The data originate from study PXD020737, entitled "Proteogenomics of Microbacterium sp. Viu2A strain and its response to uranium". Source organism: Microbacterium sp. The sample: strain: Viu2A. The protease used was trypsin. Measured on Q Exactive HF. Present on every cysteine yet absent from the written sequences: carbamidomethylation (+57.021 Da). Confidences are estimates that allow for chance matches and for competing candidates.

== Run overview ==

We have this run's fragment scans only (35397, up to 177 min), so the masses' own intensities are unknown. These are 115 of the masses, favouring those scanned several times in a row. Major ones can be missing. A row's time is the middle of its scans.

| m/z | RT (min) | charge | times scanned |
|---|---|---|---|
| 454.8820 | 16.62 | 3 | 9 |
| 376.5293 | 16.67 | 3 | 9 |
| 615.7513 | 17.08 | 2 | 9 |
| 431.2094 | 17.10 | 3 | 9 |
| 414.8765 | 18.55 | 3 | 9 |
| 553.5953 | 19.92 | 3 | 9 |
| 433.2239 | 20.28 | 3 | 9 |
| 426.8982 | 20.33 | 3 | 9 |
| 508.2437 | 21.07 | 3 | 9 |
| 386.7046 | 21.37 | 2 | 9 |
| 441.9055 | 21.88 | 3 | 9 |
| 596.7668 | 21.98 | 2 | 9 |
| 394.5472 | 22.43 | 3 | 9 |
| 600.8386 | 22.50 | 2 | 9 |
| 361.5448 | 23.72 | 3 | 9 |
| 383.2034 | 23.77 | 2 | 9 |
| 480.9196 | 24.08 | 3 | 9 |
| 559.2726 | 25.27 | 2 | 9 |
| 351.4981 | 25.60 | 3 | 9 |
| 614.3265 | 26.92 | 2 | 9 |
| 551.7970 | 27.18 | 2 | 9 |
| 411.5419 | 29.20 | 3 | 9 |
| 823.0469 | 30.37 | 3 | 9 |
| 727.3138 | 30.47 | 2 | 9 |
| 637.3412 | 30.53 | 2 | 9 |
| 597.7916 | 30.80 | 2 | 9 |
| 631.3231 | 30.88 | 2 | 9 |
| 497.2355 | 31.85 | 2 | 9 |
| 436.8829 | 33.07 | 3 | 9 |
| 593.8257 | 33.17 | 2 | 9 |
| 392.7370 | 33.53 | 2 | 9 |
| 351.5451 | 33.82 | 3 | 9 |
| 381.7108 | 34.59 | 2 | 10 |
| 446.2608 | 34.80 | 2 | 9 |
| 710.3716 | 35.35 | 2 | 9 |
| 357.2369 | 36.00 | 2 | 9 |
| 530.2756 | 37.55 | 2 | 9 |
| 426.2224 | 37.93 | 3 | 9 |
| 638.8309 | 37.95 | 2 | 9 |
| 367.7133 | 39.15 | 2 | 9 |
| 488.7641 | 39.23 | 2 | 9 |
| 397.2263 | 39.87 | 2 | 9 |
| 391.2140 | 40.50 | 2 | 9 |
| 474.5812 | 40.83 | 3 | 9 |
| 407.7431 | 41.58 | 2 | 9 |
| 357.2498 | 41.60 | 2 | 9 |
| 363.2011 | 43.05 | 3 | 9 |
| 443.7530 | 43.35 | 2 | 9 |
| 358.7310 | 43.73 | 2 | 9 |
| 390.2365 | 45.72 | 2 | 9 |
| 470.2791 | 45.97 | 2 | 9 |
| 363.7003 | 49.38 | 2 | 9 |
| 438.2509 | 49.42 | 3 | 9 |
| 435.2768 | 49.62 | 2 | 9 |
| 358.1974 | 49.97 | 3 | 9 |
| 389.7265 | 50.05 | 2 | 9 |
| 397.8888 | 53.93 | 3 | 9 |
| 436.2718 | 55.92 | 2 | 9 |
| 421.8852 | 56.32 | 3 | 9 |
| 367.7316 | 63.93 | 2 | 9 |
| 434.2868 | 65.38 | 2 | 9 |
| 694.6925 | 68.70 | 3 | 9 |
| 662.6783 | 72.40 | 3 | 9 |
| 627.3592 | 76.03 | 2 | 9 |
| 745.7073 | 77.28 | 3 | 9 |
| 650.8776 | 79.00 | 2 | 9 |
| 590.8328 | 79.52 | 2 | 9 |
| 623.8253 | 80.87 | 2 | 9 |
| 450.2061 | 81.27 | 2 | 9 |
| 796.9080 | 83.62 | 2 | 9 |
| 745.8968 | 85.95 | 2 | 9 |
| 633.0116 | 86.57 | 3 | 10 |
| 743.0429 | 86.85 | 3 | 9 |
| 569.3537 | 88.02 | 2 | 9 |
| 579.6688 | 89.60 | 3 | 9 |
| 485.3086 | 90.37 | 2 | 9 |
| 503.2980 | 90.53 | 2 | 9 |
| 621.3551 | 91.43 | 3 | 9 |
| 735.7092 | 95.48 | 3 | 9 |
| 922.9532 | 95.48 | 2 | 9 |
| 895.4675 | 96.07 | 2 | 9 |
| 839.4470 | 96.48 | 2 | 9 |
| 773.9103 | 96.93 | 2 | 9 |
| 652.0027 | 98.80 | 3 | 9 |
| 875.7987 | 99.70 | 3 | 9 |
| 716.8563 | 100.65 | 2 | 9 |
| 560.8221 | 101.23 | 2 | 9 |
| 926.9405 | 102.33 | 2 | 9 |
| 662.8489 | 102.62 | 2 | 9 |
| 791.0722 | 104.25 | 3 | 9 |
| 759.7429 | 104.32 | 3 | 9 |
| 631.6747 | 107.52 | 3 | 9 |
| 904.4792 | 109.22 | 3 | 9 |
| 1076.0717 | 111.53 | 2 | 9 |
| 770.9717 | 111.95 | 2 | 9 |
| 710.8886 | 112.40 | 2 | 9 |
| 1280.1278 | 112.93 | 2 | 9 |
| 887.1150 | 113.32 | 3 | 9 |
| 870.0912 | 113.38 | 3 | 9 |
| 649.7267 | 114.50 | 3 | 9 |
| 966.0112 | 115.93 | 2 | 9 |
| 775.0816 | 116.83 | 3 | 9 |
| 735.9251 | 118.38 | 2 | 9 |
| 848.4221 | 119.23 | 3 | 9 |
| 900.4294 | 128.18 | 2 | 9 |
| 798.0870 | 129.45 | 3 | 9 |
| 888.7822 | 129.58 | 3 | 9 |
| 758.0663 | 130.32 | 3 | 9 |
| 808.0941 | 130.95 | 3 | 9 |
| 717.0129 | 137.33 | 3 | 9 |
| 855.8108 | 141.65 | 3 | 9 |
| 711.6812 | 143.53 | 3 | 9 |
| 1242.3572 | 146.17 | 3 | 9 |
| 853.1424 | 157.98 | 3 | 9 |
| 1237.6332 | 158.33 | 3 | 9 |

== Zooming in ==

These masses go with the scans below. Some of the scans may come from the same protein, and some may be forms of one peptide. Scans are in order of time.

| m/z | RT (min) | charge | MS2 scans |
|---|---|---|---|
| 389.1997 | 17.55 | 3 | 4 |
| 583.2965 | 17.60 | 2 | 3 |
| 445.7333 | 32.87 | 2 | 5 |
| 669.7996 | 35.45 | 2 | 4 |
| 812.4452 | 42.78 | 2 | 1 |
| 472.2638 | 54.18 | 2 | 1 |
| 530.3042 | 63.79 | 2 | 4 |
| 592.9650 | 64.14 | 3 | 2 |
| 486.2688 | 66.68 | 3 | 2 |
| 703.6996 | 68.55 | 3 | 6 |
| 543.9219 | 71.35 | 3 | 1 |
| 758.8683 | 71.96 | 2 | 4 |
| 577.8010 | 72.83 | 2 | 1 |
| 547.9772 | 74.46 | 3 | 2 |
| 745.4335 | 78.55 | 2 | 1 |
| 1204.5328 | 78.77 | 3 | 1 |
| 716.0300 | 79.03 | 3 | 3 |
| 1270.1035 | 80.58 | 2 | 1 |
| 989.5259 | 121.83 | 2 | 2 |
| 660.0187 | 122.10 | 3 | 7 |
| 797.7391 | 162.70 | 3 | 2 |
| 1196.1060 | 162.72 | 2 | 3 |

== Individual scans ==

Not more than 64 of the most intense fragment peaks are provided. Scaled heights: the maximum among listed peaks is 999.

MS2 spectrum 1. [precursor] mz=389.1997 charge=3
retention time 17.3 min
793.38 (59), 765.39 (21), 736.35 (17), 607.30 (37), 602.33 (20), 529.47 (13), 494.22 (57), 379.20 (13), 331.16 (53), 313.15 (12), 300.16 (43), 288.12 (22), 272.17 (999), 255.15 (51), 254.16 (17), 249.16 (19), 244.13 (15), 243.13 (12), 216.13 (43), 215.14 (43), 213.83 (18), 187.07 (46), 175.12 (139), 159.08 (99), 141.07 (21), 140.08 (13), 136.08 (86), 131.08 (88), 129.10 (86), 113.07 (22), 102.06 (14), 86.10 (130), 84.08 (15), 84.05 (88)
Candidate: TGEIYSKDPR (confident)
From: Type I glutamate--ammonia ligase (glnA, A0ACD4BAB0, Microbacterium maritypicum)
Annotated peaks:
  175.12 y_1
  272.17 y_2
  602.33 y_5
  765.39 y_6
  159.08 b_2
  288.12 b_3
  254.16 y_2-H2O
  255.15 y_2-NH3
  141.07 b_2-H2O
  131.08 a_2
  187.07 GE internal
  215.14 EI-CO internal
  216.13 SK internal
  243.13 EI internal
  244.13 KD internal
  300.16 GEI internal
  313.15 SKD-H2O internal
  331.16 SKD internal
  379.20 YSK internal
  494.22 YSKD internal
  84.05 Imm-E-H2O
  84.08 Imm-K-NH3
  86.10 Imm-L/I
  102.06 Imm-E
  136.08 Imm-Y

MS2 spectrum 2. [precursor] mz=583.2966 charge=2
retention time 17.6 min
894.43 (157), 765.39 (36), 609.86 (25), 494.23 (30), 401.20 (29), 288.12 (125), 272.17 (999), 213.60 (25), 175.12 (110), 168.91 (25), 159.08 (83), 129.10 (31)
Same neutral mass as scan 1, at another charge and at about the same time. Recurring here: that scan's b_2, b_3, y_1, y_2 and y_6.
Candidate: TGEIYSKDPR (confident)
From: Type I glutamate--ammonia ligase (glnA, A0ACD4BAB0, Microbacterium maritypicum)
Annotated peaks:
  175.12 y_1
  272.17 y_2
  765.39 y_6
  159.08 b_2
  288.12 b_3
  401.20 b_4
  894.43 b_8
  494.23 YSKD internal

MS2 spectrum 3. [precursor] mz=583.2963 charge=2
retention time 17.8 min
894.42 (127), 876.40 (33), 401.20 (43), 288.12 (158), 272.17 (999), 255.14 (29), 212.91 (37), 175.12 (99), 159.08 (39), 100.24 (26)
Same precursor as scan 2 and at about the same time. The peaks in common include scan 2's b_2, b_3, b_4, b_8, y_1 and y_2.
Candidate: TGEIYSKDPR (confident)
From: Type I glutamate--ammonia ligase (glnA, A0ACD4BAB0, Microbacterium maritypicum)
Annotated peaks:
  175.12 y_1
  272.17 y_2
  159.08 b_2
  288.12 b_3
  401.20 b_4
  894.42 b_8
  255.14 y_2-NH3
  876.40 b_8-H2O

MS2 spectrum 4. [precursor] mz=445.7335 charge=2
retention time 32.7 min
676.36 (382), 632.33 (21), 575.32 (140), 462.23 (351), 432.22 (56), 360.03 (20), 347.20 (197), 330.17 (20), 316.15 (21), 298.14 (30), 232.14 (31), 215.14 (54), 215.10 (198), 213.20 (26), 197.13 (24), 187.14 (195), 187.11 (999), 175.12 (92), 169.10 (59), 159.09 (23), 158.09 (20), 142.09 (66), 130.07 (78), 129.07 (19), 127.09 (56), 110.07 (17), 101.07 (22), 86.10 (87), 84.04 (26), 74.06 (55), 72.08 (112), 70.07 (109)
Candidate: DVTLDTAR (confident)
From: ATP synthase subunit delta (atpH, A0AAD3ZZS2, Microbacterium maritypicum)
Annotated peaks:
  175.12 y_1
  347.20 y_3
  462.23 y_4
  575.32 y_5
  676.36 y_6
  215.10 b_2
  316.15 b_3
  158.09 y_1-NH3
  330.17 y_6-NH3++
  298.14 b_3-H2O
  187.11 a_2
  187.14 TL-CO internal
  197.13 TL-H2O internal
  215.14 TL internal
  72.08 Imm-V
  74.06 Imm-T
  86.10 Imm-L/I

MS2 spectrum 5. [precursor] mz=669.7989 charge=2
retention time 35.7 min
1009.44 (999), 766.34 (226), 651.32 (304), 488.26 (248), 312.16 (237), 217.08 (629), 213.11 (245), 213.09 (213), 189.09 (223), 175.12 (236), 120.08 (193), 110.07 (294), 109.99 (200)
Candidate: DTIDQDYAQNR (confident)
From: DNA 3'-5' helicase (F6W70_04030, A0AAD3X3K6, Microbacterium maritypicum)
Annotated peaks:
  175.12 y_1
  488.26 y_4
  651.32 y_5
  766.34 y_6
  1009.44 y_8
  217.08 b_2
  312.16 b_3-H2O
  189.09 a_2

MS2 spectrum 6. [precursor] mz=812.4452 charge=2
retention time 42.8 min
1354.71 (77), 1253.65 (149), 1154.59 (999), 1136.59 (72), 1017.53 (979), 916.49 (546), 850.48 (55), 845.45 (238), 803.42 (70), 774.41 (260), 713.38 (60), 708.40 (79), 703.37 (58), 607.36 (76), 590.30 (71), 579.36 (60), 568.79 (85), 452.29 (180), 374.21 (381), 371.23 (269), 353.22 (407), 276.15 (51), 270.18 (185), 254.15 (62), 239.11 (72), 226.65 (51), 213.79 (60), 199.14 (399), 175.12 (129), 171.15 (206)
Candidate: VVATVHTAAALTDAQR (confident)
From: ATP synthase subunit delta (atpH, A0AAD3ZZS2, Microbacterium maritypicum)
Annotated peaks:
  175.12 y_1
  374.21 y_3
  590.30 y_5
  703.37 y_6
  774.41 y_7
  845.45 y_8
  916.49 y_9
  1017.53 y_10
  1154.59 y_11
  1253.65 y_12
  1354.71 y_13
  713.38 y_14++
  199.14 b_2
  270.18 b_3
  371.23 b_4
  607.36 b_6
  708.40 b_7
  850.48 b_9
  1136.59 y_11-H2O
  568.79 y_11-H2O++
  353.22 b_4-H2O
  452.29 b_5-H2O
  171.15 a_2
  579.36 a_6
  239.11 HT internal

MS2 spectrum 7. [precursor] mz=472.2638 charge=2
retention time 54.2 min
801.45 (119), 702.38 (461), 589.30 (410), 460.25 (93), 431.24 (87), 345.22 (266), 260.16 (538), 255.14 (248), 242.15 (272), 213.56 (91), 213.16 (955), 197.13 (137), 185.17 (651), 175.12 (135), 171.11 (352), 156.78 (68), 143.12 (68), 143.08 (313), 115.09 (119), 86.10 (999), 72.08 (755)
Candidate: AAVLEDLGR (confident)
From: Primosomal protein (PWF71_06030, A0AAJ5VDH8, Microbacterium maritypicum)
Annotated peaks:
  175.12 y_1
  345.22 y_3
  460.25 y_4
  589.30 y_5
  702.38 y_6
  801.45 y_7
  143.08 b_2
  242.15 b_3
  115.09 a_2
  143.12 AV-CO internal
  171.11 AV internal
  185.17 VL-CO internal
  213.16 VL internal
  72.08 Imm-V
  86.10 Imm-L/I

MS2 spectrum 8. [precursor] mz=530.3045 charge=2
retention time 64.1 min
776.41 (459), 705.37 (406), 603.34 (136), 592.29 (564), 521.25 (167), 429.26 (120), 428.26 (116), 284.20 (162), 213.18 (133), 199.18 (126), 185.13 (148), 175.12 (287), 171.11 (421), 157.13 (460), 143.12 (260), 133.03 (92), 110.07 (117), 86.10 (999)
Candidate: VALAIAMSGAR (confident)
From: Primosomal protein (PWF71_06030, A0AAJ5VDH8, Microbacterium maritypicum)
Annotated peaks:
  175.12 y_1
  521.25 y_5
  592.29 y_6
  705.37 y_7
  776.41 y_8
  171.11 b_2
  284.20 b_3
  143.12 a_2
  157.13 AL-CO internal
  185.13 AL internal
  86.10 Imm-L/I

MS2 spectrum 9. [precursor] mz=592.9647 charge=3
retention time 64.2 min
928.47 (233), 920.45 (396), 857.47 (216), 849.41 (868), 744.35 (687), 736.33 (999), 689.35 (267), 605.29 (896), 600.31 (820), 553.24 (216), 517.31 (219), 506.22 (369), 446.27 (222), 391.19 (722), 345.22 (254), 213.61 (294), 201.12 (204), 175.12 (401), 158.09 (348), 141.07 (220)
Candidate: ISGKDDQIALMVDSER (confident)
From: Primosomal protein (PWF71_06030, A0AAJ5VDH8, Microbacterium maritypicum)
Annotated peaks:
  175.12 y_1
  391.19 y_3
  506.22 y_4
  605.29 y_5
  736.33 y_6
  849.41 y_7
  920.45 y_8
  201.12 b_2
  744.35 b_7
  928.47 b_9
  158.09 y_1-NH3

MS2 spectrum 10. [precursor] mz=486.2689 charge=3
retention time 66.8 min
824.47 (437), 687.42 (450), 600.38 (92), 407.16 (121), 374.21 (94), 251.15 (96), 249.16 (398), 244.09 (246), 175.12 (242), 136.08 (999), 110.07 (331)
Candidate: IYNEIHSLIAQR (probable)
From: Bifunctional (P)ppGpp synthetase/guanosine-3',5'-bis(Diphosphate) 3'-pyrophosphohydrolase (NMQ05_08710, A0ACD4BAH1, Microbacterium maritypicum)
Annotated peaks:
  175.12 y_1
  374.21 y_3
  600.38 y_5
  687.42 y_6
  824.47 y_7
  249.16 a_2
  244.09 NE internal
  251.15 IH internal
  407.16 YNE internal
  110.07 Imm-H
  136.08 Imm-Y

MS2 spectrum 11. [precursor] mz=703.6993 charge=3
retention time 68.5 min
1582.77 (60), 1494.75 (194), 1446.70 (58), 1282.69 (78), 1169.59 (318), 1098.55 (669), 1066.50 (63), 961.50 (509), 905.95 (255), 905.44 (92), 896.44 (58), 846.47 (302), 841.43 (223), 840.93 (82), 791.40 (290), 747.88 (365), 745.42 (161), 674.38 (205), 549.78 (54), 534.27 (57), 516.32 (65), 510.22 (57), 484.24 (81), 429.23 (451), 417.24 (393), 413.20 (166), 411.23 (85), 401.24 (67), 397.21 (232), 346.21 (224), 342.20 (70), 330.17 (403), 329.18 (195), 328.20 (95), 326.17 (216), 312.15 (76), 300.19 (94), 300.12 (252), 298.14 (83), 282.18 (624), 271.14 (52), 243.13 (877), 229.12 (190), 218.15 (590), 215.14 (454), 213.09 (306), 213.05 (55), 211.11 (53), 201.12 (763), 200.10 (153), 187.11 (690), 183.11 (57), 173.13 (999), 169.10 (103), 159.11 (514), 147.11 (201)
Candidate: VSIEVSPDLAHDTAGTVAQAK (confident)
From: Transaldolase (tal, A0ACD4BAX5, Microbacterium maritypicum)
Annotated peaks:
  147.11 y_1
  218.15 y_2
  346.21 y_3
  417.24 y_4
  516.32 y_5
  674.38 y_7
  745.42 y_8
  846.47 y_9
  961.50 y_10
  1098.55 y_11
  549.78 y_11++
  1169.59 y_12
  1494.75 y_15
  747.88 y_15++
  791.40 y_16++
  840.93 y_17++
  905.44 y_18++
  187.11 b_2
  300.19 b_3
  429.23 b_4
  201.12 y_2-NH3
  328.20 y_3-H2O
  329.18 y_3-NH3
  896.44 y_18-H2O++
  169.10 b_2-H2O
  282.18 b_3-H2O
  411.23 b_4-H2O
  159.11 a_2
  401.24 a_4
  200.10 AQ internal
  211.11 EV-H2O internal
  213.09 PD internal
  215.14 IE-CO internal
  229.12 EV internal
  243.13 IE internal
  271.14 AQA internal
  300.12 SPD internal
  312.15 SIE-H2O internal
  326.17 PDL internal
  330.17 SIE internal
  342.20 IEV internal
  397.21 PDLA internal
  413.20 EVSP internal

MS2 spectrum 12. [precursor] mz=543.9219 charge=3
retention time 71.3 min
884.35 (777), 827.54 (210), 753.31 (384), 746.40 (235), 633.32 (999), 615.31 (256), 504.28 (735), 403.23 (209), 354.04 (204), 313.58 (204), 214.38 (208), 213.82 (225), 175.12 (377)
Candidate: AAGHTAEDMLETLDR (probable)
From: DNA 3'-5' helicase (F6W70_04030, A0AAD3X3K6, Microbacterium maritypicum)
Annotated peaks:
  175.12 y_1
  403.23 y_3
  504.28 y_4
  633.32 y_5
  746.40 y_6
  753.31 b_8
  884.35 b_9
  615.31 y_5-H2O

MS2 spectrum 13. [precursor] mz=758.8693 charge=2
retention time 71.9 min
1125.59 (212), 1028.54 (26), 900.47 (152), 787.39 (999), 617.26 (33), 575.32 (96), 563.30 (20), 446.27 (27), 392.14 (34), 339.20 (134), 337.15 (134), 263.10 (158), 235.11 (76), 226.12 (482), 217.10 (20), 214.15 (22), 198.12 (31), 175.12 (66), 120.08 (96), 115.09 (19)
Candidate: unidentified

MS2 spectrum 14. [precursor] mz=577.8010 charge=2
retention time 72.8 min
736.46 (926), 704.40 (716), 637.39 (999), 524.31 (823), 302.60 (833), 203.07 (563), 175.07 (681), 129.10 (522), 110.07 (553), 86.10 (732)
Candidate: DSSEVLTYIK (probable)
From: Type I glutamate--ammonia ligase (glnA, A0ACD4BAB0, Microbacterium maritypicum)
Annotated peaks:
  524.31 y_4
  637.39 y_5
  736.46 y_6
  203.07 b_2
  129.10 y_1-H2O
  175.07 a_2
  86.10 Imm-L/I

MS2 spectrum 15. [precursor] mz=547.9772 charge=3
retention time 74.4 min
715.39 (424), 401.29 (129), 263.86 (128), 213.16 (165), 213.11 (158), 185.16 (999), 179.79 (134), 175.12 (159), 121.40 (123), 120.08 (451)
Candidate: LVIERDDEGTLILR (possible)
From: DNA 3'-5' helicase (F6W70_04030, A0AAD3X3K6, Microbacterium maritypicum), if the peptide is right
Annotated peaks:
  175.12 y_1
  401.29 y_3
  715.39 y_12++
  213.16 b_2
  185.16 a_2

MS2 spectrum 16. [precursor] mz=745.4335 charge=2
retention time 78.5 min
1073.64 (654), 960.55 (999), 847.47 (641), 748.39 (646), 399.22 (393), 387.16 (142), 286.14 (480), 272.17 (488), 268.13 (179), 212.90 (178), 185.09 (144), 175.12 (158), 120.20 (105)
Candidate: TTTLILVTNTVSAR (probable)
From: DNA 3'-5' helicase (F6W70_04030, A0AAD3X3K6, Microbacterium maritypicum)
Annotated peaks:
  175.12 y_1
  748.39 y_7
  847.47 y_8
  960.55 y_9
  1073.64 y_10
  185.09 b_2-H2O
  286.14 b_3-H2O
  399.22 b_4-H2O

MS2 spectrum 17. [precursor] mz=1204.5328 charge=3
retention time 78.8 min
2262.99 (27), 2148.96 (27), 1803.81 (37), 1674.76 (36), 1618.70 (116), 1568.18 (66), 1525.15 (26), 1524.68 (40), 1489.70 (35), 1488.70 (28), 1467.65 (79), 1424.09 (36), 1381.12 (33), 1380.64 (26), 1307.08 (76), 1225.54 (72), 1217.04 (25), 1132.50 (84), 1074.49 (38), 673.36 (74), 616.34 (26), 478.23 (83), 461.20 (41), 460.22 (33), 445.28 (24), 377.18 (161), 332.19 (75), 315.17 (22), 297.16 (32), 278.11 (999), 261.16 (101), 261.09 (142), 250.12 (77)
Candidate: YNVTSNSSFYSVDSEEGAWNTGREEEGGNLANK (probable)
From: Type I glutamate--ammonia ligase (glnA, A0ACD4BAB0, Microbacterium maritypicum)
Annotated peaks:
  261.16 y_2
  332.19 y_3
  445.28 y_4
  616.34 y_6
  673.36 y_7
  1488.70 y_14
  1074.49 y_20++
  2262.99 y_21
  278.11 b_2
  377.18 b_3
  478.23 b_4
  315.17 y_3-NH3
  261.09 b_2-NH3
  460.22 b_4-H2O
  461.20 b_4-NH3
  250.12 a_2
  1489.70 y_14 iso1

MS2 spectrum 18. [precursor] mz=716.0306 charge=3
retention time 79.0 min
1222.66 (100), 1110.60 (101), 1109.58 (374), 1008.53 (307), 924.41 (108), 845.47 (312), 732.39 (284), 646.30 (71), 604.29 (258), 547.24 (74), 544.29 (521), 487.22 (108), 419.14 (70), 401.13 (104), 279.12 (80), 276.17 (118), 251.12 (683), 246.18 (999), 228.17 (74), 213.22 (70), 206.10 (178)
Candidate: MFKDSSEVLTYIKENDVK (probable)
From: Type I glutamate--ammonia ligase (glnA, A0ACD4BAB0, Microbacterium maritypicum)
Annotated peaks:
  246.18 y_2
  604.29 y_5
  732.39 y_6
  845.47 y_7
  1008.53 y_8
  1109.58 y_9
  1222.66 y_10
  279.12 b_2
  924.41 b_8
  228.17 y_2-H2O
  251.12 a_2
  276.17 FK internal
  419.14 DSSE internal
  487.22 KEND internal

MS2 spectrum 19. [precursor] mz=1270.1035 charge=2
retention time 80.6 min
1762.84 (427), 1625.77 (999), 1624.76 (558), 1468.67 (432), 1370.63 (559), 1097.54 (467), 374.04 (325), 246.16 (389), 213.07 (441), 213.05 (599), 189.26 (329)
Candidate: TLEATFDHGVVTGDTITGGYEEAR (possible)
From: Transaldolase (tal, A0ACD4BAX5, Microbacterium maritypicum), if the peptide is right
Annotated peaks:
  246.16 y_2
  1468.67 y_14
  1624.76 y_16
  1625.77 y_16 iso1

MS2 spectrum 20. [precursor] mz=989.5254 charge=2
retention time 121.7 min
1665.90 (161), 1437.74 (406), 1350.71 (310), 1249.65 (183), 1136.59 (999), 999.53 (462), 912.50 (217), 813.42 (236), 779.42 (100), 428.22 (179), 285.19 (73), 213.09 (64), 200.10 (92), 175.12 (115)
Candidate: AAGIDLSTIHSVASFFVSR (confident)
From: Transaldolase (tal, A0ACD4BAX5, Microbacterium maritypicum)
Annotated peaks:
  175.12 y_1
  813.42 y_7
  912.50 y_8
  999.53 y_9
  1136.59 y_10
  1249.65 y_11
  1350.71 y_12
  1437.74 y_13
  200.10 b_3
  428.22 b_5

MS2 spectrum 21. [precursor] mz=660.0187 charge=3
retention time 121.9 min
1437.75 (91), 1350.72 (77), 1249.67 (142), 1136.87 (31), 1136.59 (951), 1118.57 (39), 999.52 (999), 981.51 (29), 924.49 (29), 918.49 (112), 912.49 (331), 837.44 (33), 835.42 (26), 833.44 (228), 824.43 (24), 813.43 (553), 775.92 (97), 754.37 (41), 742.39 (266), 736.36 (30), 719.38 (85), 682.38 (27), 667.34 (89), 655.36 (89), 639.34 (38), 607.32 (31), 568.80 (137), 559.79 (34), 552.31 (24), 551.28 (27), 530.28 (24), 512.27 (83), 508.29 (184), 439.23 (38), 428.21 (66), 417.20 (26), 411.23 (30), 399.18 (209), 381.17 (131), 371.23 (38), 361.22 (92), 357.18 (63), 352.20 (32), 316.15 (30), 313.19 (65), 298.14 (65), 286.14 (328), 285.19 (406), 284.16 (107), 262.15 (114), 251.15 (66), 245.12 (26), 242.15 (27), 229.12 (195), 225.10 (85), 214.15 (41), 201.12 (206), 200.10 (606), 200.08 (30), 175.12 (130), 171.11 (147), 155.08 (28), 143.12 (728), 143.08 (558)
The same neutral mass as scan 20, at another charge and at about the same time. Recurring here: that scan's y_1, y_7, y_8, y_9, y_10, y_11, y_12 and y_13.
Candidate: AAGIDLSTIHSVASFFVSR (confident)
From: Transaldolase (tal, A0ACD4BAX5, Microbacterium maritypicum)
Annotated peaks:
  175.12 y_1
  262.15 y_2
  361.22 y_3
  508.29 y_4
  655.36 y_5
  742.39 y_6
  813.43 y_7
  912.49 y_8
  999.52 y_9
  1136.59 y_10
  568.80 y_10++
  1249.67 y_11
  1350.72 y_12
  1437.75 y_13
  719.38 y_13++
  775.92 y_14++
  833.44 y_15++
  918.49 y_17++
  143.08 b_2
  200.10 b_3
  313.19 b_4
  428.21 b_5
  245.12 y_2-NH3
  981.51 y_9-H2O
  1118.57 y_10-H2O
  559.79 y_10-H2O++
  667.34 y_12-NH3++
  824.43 y_15-H2O++
  285.19 a_4
  143.12 GI-CO internal
  171.11 GI internal
  201.12 LS internal
  225.10 HS internal
  229.12 ID internal
  251.15 IH internal
  286.14 GID internal
  298.14 DLS-H2O internal
  316.15 DLS internal
  352.20 TIH internal
  357.18 AGID internal
  417.20 DLST internal
  439.23 STIH internal

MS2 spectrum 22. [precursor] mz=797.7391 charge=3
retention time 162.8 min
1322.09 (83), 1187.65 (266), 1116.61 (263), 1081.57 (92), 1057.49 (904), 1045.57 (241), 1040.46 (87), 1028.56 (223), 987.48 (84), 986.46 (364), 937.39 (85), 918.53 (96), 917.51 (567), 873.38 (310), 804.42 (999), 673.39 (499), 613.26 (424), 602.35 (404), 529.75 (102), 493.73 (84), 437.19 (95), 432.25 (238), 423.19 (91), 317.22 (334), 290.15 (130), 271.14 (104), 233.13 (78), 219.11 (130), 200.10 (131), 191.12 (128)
Candidate: APDASGNPYLAFAAQLMAGLDGIK (likely); else APDASGNPYLAFAAQLMAGIDGIK (unlikely)
From: Type I glutamate--ammonia ligase (glnA, A0ACD4BAB0, Microbacterium maritypicum)
Annotated peaks, assuming the first:
  317.22 y_3
  432.25 y_4
  602.35 y_6
  673.39 y_7
  804.42 y_8
  917.51 y_9
  1045.57 y_10
  1116.61 y_11
  1187.65 y_12
  613.26 b_7
  873.38 b_9
  986.46 b_10
  1057.49 b_11
  1028.56 y_10-NH3
  1040.46 b_11-NH3
  191.12 AF-CO internal
  200.10 AQ internal
  219.11 AF internal
  271.14 AAQ internal
  290.15 AFA internal

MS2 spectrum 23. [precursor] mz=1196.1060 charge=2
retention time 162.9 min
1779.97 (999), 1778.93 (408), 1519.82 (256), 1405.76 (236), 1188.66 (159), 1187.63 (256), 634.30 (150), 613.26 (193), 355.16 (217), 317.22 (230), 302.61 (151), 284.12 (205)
Candidate: APDASGNPYLAFAAQLMAGLDGIK (likely); else APDASGNPYLAFAAQLMAGIDGIK (unlikely)
From: Type I glutamate--ammonia ligase (glnA, A0ACD4BAB0, Microbacterium maritypicum)
Annotated peaks, assuming the first:
  317.22 y_3
  1187.63 y_12
  1405.76 y_14
  1778.93 y_17
  284.12 b_3
  355.16 b_4
  613.26 b_7

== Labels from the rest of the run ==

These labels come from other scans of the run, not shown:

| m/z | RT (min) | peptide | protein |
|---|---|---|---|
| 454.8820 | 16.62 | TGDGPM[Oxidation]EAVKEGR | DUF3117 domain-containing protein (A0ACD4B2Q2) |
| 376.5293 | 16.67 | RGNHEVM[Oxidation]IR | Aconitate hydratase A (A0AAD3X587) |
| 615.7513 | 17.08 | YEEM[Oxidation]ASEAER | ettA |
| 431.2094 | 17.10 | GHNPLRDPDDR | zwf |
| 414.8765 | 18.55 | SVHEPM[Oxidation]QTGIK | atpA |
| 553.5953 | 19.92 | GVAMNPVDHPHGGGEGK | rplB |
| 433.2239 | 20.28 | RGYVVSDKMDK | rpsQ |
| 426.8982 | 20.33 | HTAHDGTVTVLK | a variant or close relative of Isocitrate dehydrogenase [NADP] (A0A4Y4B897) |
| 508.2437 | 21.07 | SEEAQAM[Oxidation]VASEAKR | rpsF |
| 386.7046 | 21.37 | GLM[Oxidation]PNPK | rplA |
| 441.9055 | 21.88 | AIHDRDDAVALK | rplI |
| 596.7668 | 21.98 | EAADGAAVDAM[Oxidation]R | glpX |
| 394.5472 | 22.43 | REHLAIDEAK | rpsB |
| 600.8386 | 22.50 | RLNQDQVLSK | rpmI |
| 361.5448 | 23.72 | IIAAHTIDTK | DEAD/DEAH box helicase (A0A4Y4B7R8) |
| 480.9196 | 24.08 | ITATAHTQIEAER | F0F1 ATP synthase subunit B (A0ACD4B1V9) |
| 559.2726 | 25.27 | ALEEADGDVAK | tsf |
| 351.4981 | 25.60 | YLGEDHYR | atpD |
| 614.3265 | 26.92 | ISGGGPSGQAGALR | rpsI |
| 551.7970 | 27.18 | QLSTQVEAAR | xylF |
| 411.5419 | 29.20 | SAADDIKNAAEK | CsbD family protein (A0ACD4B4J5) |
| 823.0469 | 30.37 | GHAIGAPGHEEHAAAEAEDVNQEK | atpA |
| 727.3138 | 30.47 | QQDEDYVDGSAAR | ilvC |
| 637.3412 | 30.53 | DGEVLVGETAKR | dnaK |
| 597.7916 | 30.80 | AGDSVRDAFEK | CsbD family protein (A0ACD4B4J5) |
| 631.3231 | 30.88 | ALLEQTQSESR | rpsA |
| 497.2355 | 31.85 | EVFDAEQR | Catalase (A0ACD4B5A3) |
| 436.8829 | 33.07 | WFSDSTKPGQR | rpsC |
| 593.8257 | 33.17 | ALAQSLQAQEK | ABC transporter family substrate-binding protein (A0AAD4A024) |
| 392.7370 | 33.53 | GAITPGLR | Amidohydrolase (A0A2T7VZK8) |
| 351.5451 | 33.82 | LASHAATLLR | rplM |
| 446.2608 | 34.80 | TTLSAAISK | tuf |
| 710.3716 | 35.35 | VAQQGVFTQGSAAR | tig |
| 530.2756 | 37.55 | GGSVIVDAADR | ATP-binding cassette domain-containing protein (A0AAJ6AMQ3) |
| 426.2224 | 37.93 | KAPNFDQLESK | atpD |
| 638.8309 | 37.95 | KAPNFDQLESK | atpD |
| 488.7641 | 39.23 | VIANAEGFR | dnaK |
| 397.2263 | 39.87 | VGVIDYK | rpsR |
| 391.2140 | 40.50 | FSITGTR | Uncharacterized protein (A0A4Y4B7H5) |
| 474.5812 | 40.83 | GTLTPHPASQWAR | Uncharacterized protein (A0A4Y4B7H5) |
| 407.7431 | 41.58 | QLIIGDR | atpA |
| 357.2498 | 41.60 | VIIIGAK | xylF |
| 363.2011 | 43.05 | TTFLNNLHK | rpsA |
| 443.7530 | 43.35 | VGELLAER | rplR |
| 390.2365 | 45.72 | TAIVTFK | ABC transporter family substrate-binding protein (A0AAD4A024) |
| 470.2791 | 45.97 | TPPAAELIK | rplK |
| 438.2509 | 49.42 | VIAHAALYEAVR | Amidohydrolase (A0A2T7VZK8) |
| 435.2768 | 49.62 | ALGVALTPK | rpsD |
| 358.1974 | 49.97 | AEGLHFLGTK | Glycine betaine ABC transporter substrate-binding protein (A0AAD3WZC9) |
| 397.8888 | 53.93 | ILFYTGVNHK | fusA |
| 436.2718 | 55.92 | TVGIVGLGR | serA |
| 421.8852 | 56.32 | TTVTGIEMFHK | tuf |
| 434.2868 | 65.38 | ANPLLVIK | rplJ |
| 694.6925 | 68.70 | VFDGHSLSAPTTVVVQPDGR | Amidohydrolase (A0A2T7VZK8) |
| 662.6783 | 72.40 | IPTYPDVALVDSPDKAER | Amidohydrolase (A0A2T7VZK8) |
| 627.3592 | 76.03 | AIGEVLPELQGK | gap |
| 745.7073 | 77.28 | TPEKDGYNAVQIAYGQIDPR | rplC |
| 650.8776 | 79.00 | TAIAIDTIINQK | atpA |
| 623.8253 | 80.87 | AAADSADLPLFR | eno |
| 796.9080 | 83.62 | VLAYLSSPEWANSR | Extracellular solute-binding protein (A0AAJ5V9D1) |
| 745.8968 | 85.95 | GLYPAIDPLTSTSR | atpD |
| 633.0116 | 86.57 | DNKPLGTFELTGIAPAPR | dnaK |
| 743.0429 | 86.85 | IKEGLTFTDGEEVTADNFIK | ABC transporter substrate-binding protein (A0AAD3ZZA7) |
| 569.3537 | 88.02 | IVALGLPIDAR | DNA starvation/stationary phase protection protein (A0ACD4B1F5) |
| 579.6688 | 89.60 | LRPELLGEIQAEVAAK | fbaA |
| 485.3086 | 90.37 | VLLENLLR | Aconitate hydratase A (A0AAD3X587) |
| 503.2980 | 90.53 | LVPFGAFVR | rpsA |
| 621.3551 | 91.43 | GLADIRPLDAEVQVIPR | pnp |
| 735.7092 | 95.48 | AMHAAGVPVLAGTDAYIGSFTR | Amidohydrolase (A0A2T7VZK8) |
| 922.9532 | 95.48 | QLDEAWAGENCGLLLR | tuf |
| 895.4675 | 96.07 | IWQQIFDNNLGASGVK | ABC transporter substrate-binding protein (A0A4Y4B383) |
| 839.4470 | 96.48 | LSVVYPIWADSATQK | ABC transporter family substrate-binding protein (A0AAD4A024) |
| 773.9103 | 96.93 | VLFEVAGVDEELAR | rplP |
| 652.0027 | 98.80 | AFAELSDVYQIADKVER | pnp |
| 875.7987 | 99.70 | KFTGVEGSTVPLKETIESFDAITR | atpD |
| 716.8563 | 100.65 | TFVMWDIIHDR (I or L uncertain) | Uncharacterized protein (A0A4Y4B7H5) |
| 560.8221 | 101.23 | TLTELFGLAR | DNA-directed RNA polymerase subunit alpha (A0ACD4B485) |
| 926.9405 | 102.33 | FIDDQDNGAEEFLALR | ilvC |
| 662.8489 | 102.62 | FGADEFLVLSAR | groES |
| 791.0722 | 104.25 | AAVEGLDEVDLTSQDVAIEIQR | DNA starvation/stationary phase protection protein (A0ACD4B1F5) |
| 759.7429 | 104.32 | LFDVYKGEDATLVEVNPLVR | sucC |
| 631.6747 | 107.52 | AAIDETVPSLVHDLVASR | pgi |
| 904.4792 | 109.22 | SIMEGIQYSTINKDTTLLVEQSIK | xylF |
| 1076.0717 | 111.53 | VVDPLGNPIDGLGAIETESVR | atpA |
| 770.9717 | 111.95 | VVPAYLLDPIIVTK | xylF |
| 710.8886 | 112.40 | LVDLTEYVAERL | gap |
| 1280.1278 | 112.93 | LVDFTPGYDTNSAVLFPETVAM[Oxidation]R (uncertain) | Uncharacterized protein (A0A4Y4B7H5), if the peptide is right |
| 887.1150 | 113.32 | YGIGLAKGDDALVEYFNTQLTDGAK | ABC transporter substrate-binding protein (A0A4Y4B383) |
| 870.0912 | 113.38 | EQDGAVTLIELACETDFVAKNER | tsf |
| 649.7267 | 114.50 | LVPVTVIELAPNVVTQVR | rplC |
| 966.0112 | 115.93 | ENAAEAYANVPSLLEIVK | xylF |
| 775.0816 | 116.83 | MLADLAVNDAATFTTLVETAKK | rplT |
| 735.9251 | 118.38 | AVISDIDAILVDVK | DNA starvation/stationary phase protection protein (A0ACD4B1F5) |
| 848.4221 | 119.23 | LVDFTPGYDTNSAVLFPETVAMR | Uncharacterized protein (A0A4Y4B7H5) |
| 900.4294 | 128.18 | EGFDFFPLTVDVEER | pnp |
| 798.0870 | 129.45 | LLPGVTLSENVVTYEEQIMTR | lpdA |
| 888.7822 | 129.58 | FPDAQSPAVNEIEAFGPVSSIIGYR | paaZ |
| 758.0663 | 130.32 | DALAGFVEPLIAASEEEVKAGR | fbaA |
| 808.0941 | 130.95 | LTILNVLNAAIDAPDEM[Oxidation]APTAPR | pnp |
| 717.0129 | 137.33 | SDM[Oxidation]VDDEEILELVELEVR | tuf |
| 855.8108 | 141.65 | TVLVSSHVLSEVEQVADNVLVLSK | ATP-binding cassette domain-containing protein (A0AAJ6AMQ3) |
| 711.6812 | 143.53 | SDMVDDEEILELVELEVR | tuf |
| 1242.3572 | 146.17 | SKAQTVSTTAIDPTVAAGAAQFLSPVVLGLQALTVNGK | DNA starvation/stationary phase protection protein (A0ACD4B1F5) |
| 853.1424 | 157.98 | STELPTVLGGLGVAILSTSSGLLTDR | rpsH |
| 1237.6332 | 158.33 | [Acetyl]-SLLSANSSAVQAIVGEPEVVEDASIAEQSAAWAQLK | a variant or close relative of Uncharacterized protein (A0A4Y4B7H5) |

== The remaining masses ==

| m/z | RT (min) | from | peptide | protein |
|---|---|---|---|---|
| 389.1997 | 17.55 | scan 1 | TGEIYSKDPR | glnA |
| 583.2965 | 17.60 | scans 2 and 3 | TGEIYSKDPR | glnA |
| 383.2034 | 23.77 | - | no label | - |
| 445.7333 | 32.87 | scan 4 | DVTLDTAR | atpH |
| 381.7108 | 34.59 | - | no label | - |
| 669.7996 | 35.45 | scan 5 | DTIDQDYAQNR | DNA 3'-5' helicase (A0AAD3X3K6) |
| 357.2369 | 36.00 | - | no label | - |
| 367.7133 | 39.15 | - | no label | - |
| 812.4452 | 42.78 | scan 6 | VVATVHTAAALTDAQR | atpH |
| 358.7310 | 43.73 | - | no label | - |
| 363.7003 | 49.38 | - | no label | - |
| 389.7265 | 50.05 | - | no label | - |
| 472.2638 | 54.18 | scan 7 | AAVLEDLGR | Primosomal protein (A0AAJ5VDH8) |
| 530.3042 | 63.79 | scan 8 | VALAIAMSGAR | Primosomal protein (A0AAJ5VDH8) |
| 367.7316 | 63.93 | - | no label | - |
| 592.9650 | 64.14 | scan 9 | ISGKDDQIALMVDSER | Primosomal protein (A0AAJ5VDH8) |
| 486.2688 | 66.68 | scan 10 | IYNEIHSLIAQR | Bifunctional (P)ppGpp synthetase/guanosine-3',5'-bis(Diphosphate) 3'-pyrophosphohydrolase (A0ACD4BAH1) |
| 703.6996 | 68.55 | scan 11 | VSIEVSPDLAHDTAGTVAQAK | tal |
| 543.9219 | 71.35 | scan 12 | AAGHTAEDMLETLDR | DNA 3'-5' helicase (A0AAD3X3K6) |
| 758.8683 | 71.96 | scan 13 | no label | - |
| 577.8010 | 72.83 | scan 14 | DSSEVLTYIK | glnA |
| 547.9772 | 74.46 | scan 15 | LVIERDDEGTLILR (uncertain) | DNA 3'-5' helicase (A0AAD3X3K6), if the peptide is right |
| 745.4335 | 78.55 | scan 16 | TTTLILVTNTVSAR | DNA 3'-5' helicase (A0AAD3X3K6) |
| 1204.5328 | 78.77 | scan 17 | YNVTSNSSFYSVDSEEGAWNTGREEEGGNLANK | glnA |
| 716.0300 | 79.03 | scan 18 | MFKDSSEVLTYIKENDVK | glnA |
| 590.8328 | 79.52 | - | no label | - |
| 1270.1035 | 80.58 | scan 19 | TLEATFDHGVVTGDTITGGYEEAR (uncertain) | tal, if the peptide is right |
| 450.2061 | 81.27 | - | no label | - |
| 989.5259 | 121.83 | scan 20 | AAGIDLSTIHSVASFFVSR | tal |
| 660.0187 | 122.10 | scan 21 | AAGIDLSTIHSVASFFVSR | tal |
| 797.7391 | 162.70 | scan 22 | APDASGNPYLAFAAQLMAGLDGIK (I or L uncertain) | glnA |
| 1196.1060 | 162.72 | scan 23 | APDASGNPYLAFAAQLMAGLDGIK (I or L uncertain) | glnA |

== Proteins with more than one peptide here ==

- Scans 1, 2, 3, 14, 17, 18, 22 and 23: 5 peptides of Type I glutamate--ammonia ligase (glnA, A0ACD4BAB0, Microbacterium maritypicum). These scans cover residues 1-18, 99-108, 143-175 and 365-388 of its 474 residues.
- Scans 4 and 6: 2 peptides of ATP synthase subunit delta (atpH, A0AAD3ZZS2, Microbacterium maritypicum). These scans cover residues 21-28 and 193-208 of its 263 residues.
- Scans 5, 12 and 16: 3 peptides of DNA 3'-5' helicase (F6W70_04030, A0AAD3X3K6, Microbacterium maritypicum). These scans cover residues 58-72, 222-235 and 515-525 of its 546 residues. Scan 15 may belong here too.
- Scans 7, 8 and 9: 3 peptides of Primosomal protein (PWF71_06030, A0AAJ5VDH8, Microbacterium maritypicum). These scans cover residues 431-446, 472-482 and 517-525 of its 631 residues.
- Scans 11, 20 and 21: 2 peptides of Transaldolase (tal, A0ACD4BAX5, Microbacterium maritypicum). These scans cover residues 108-128 and 190-208 of its 370 residues. Scan 19 may belong here too.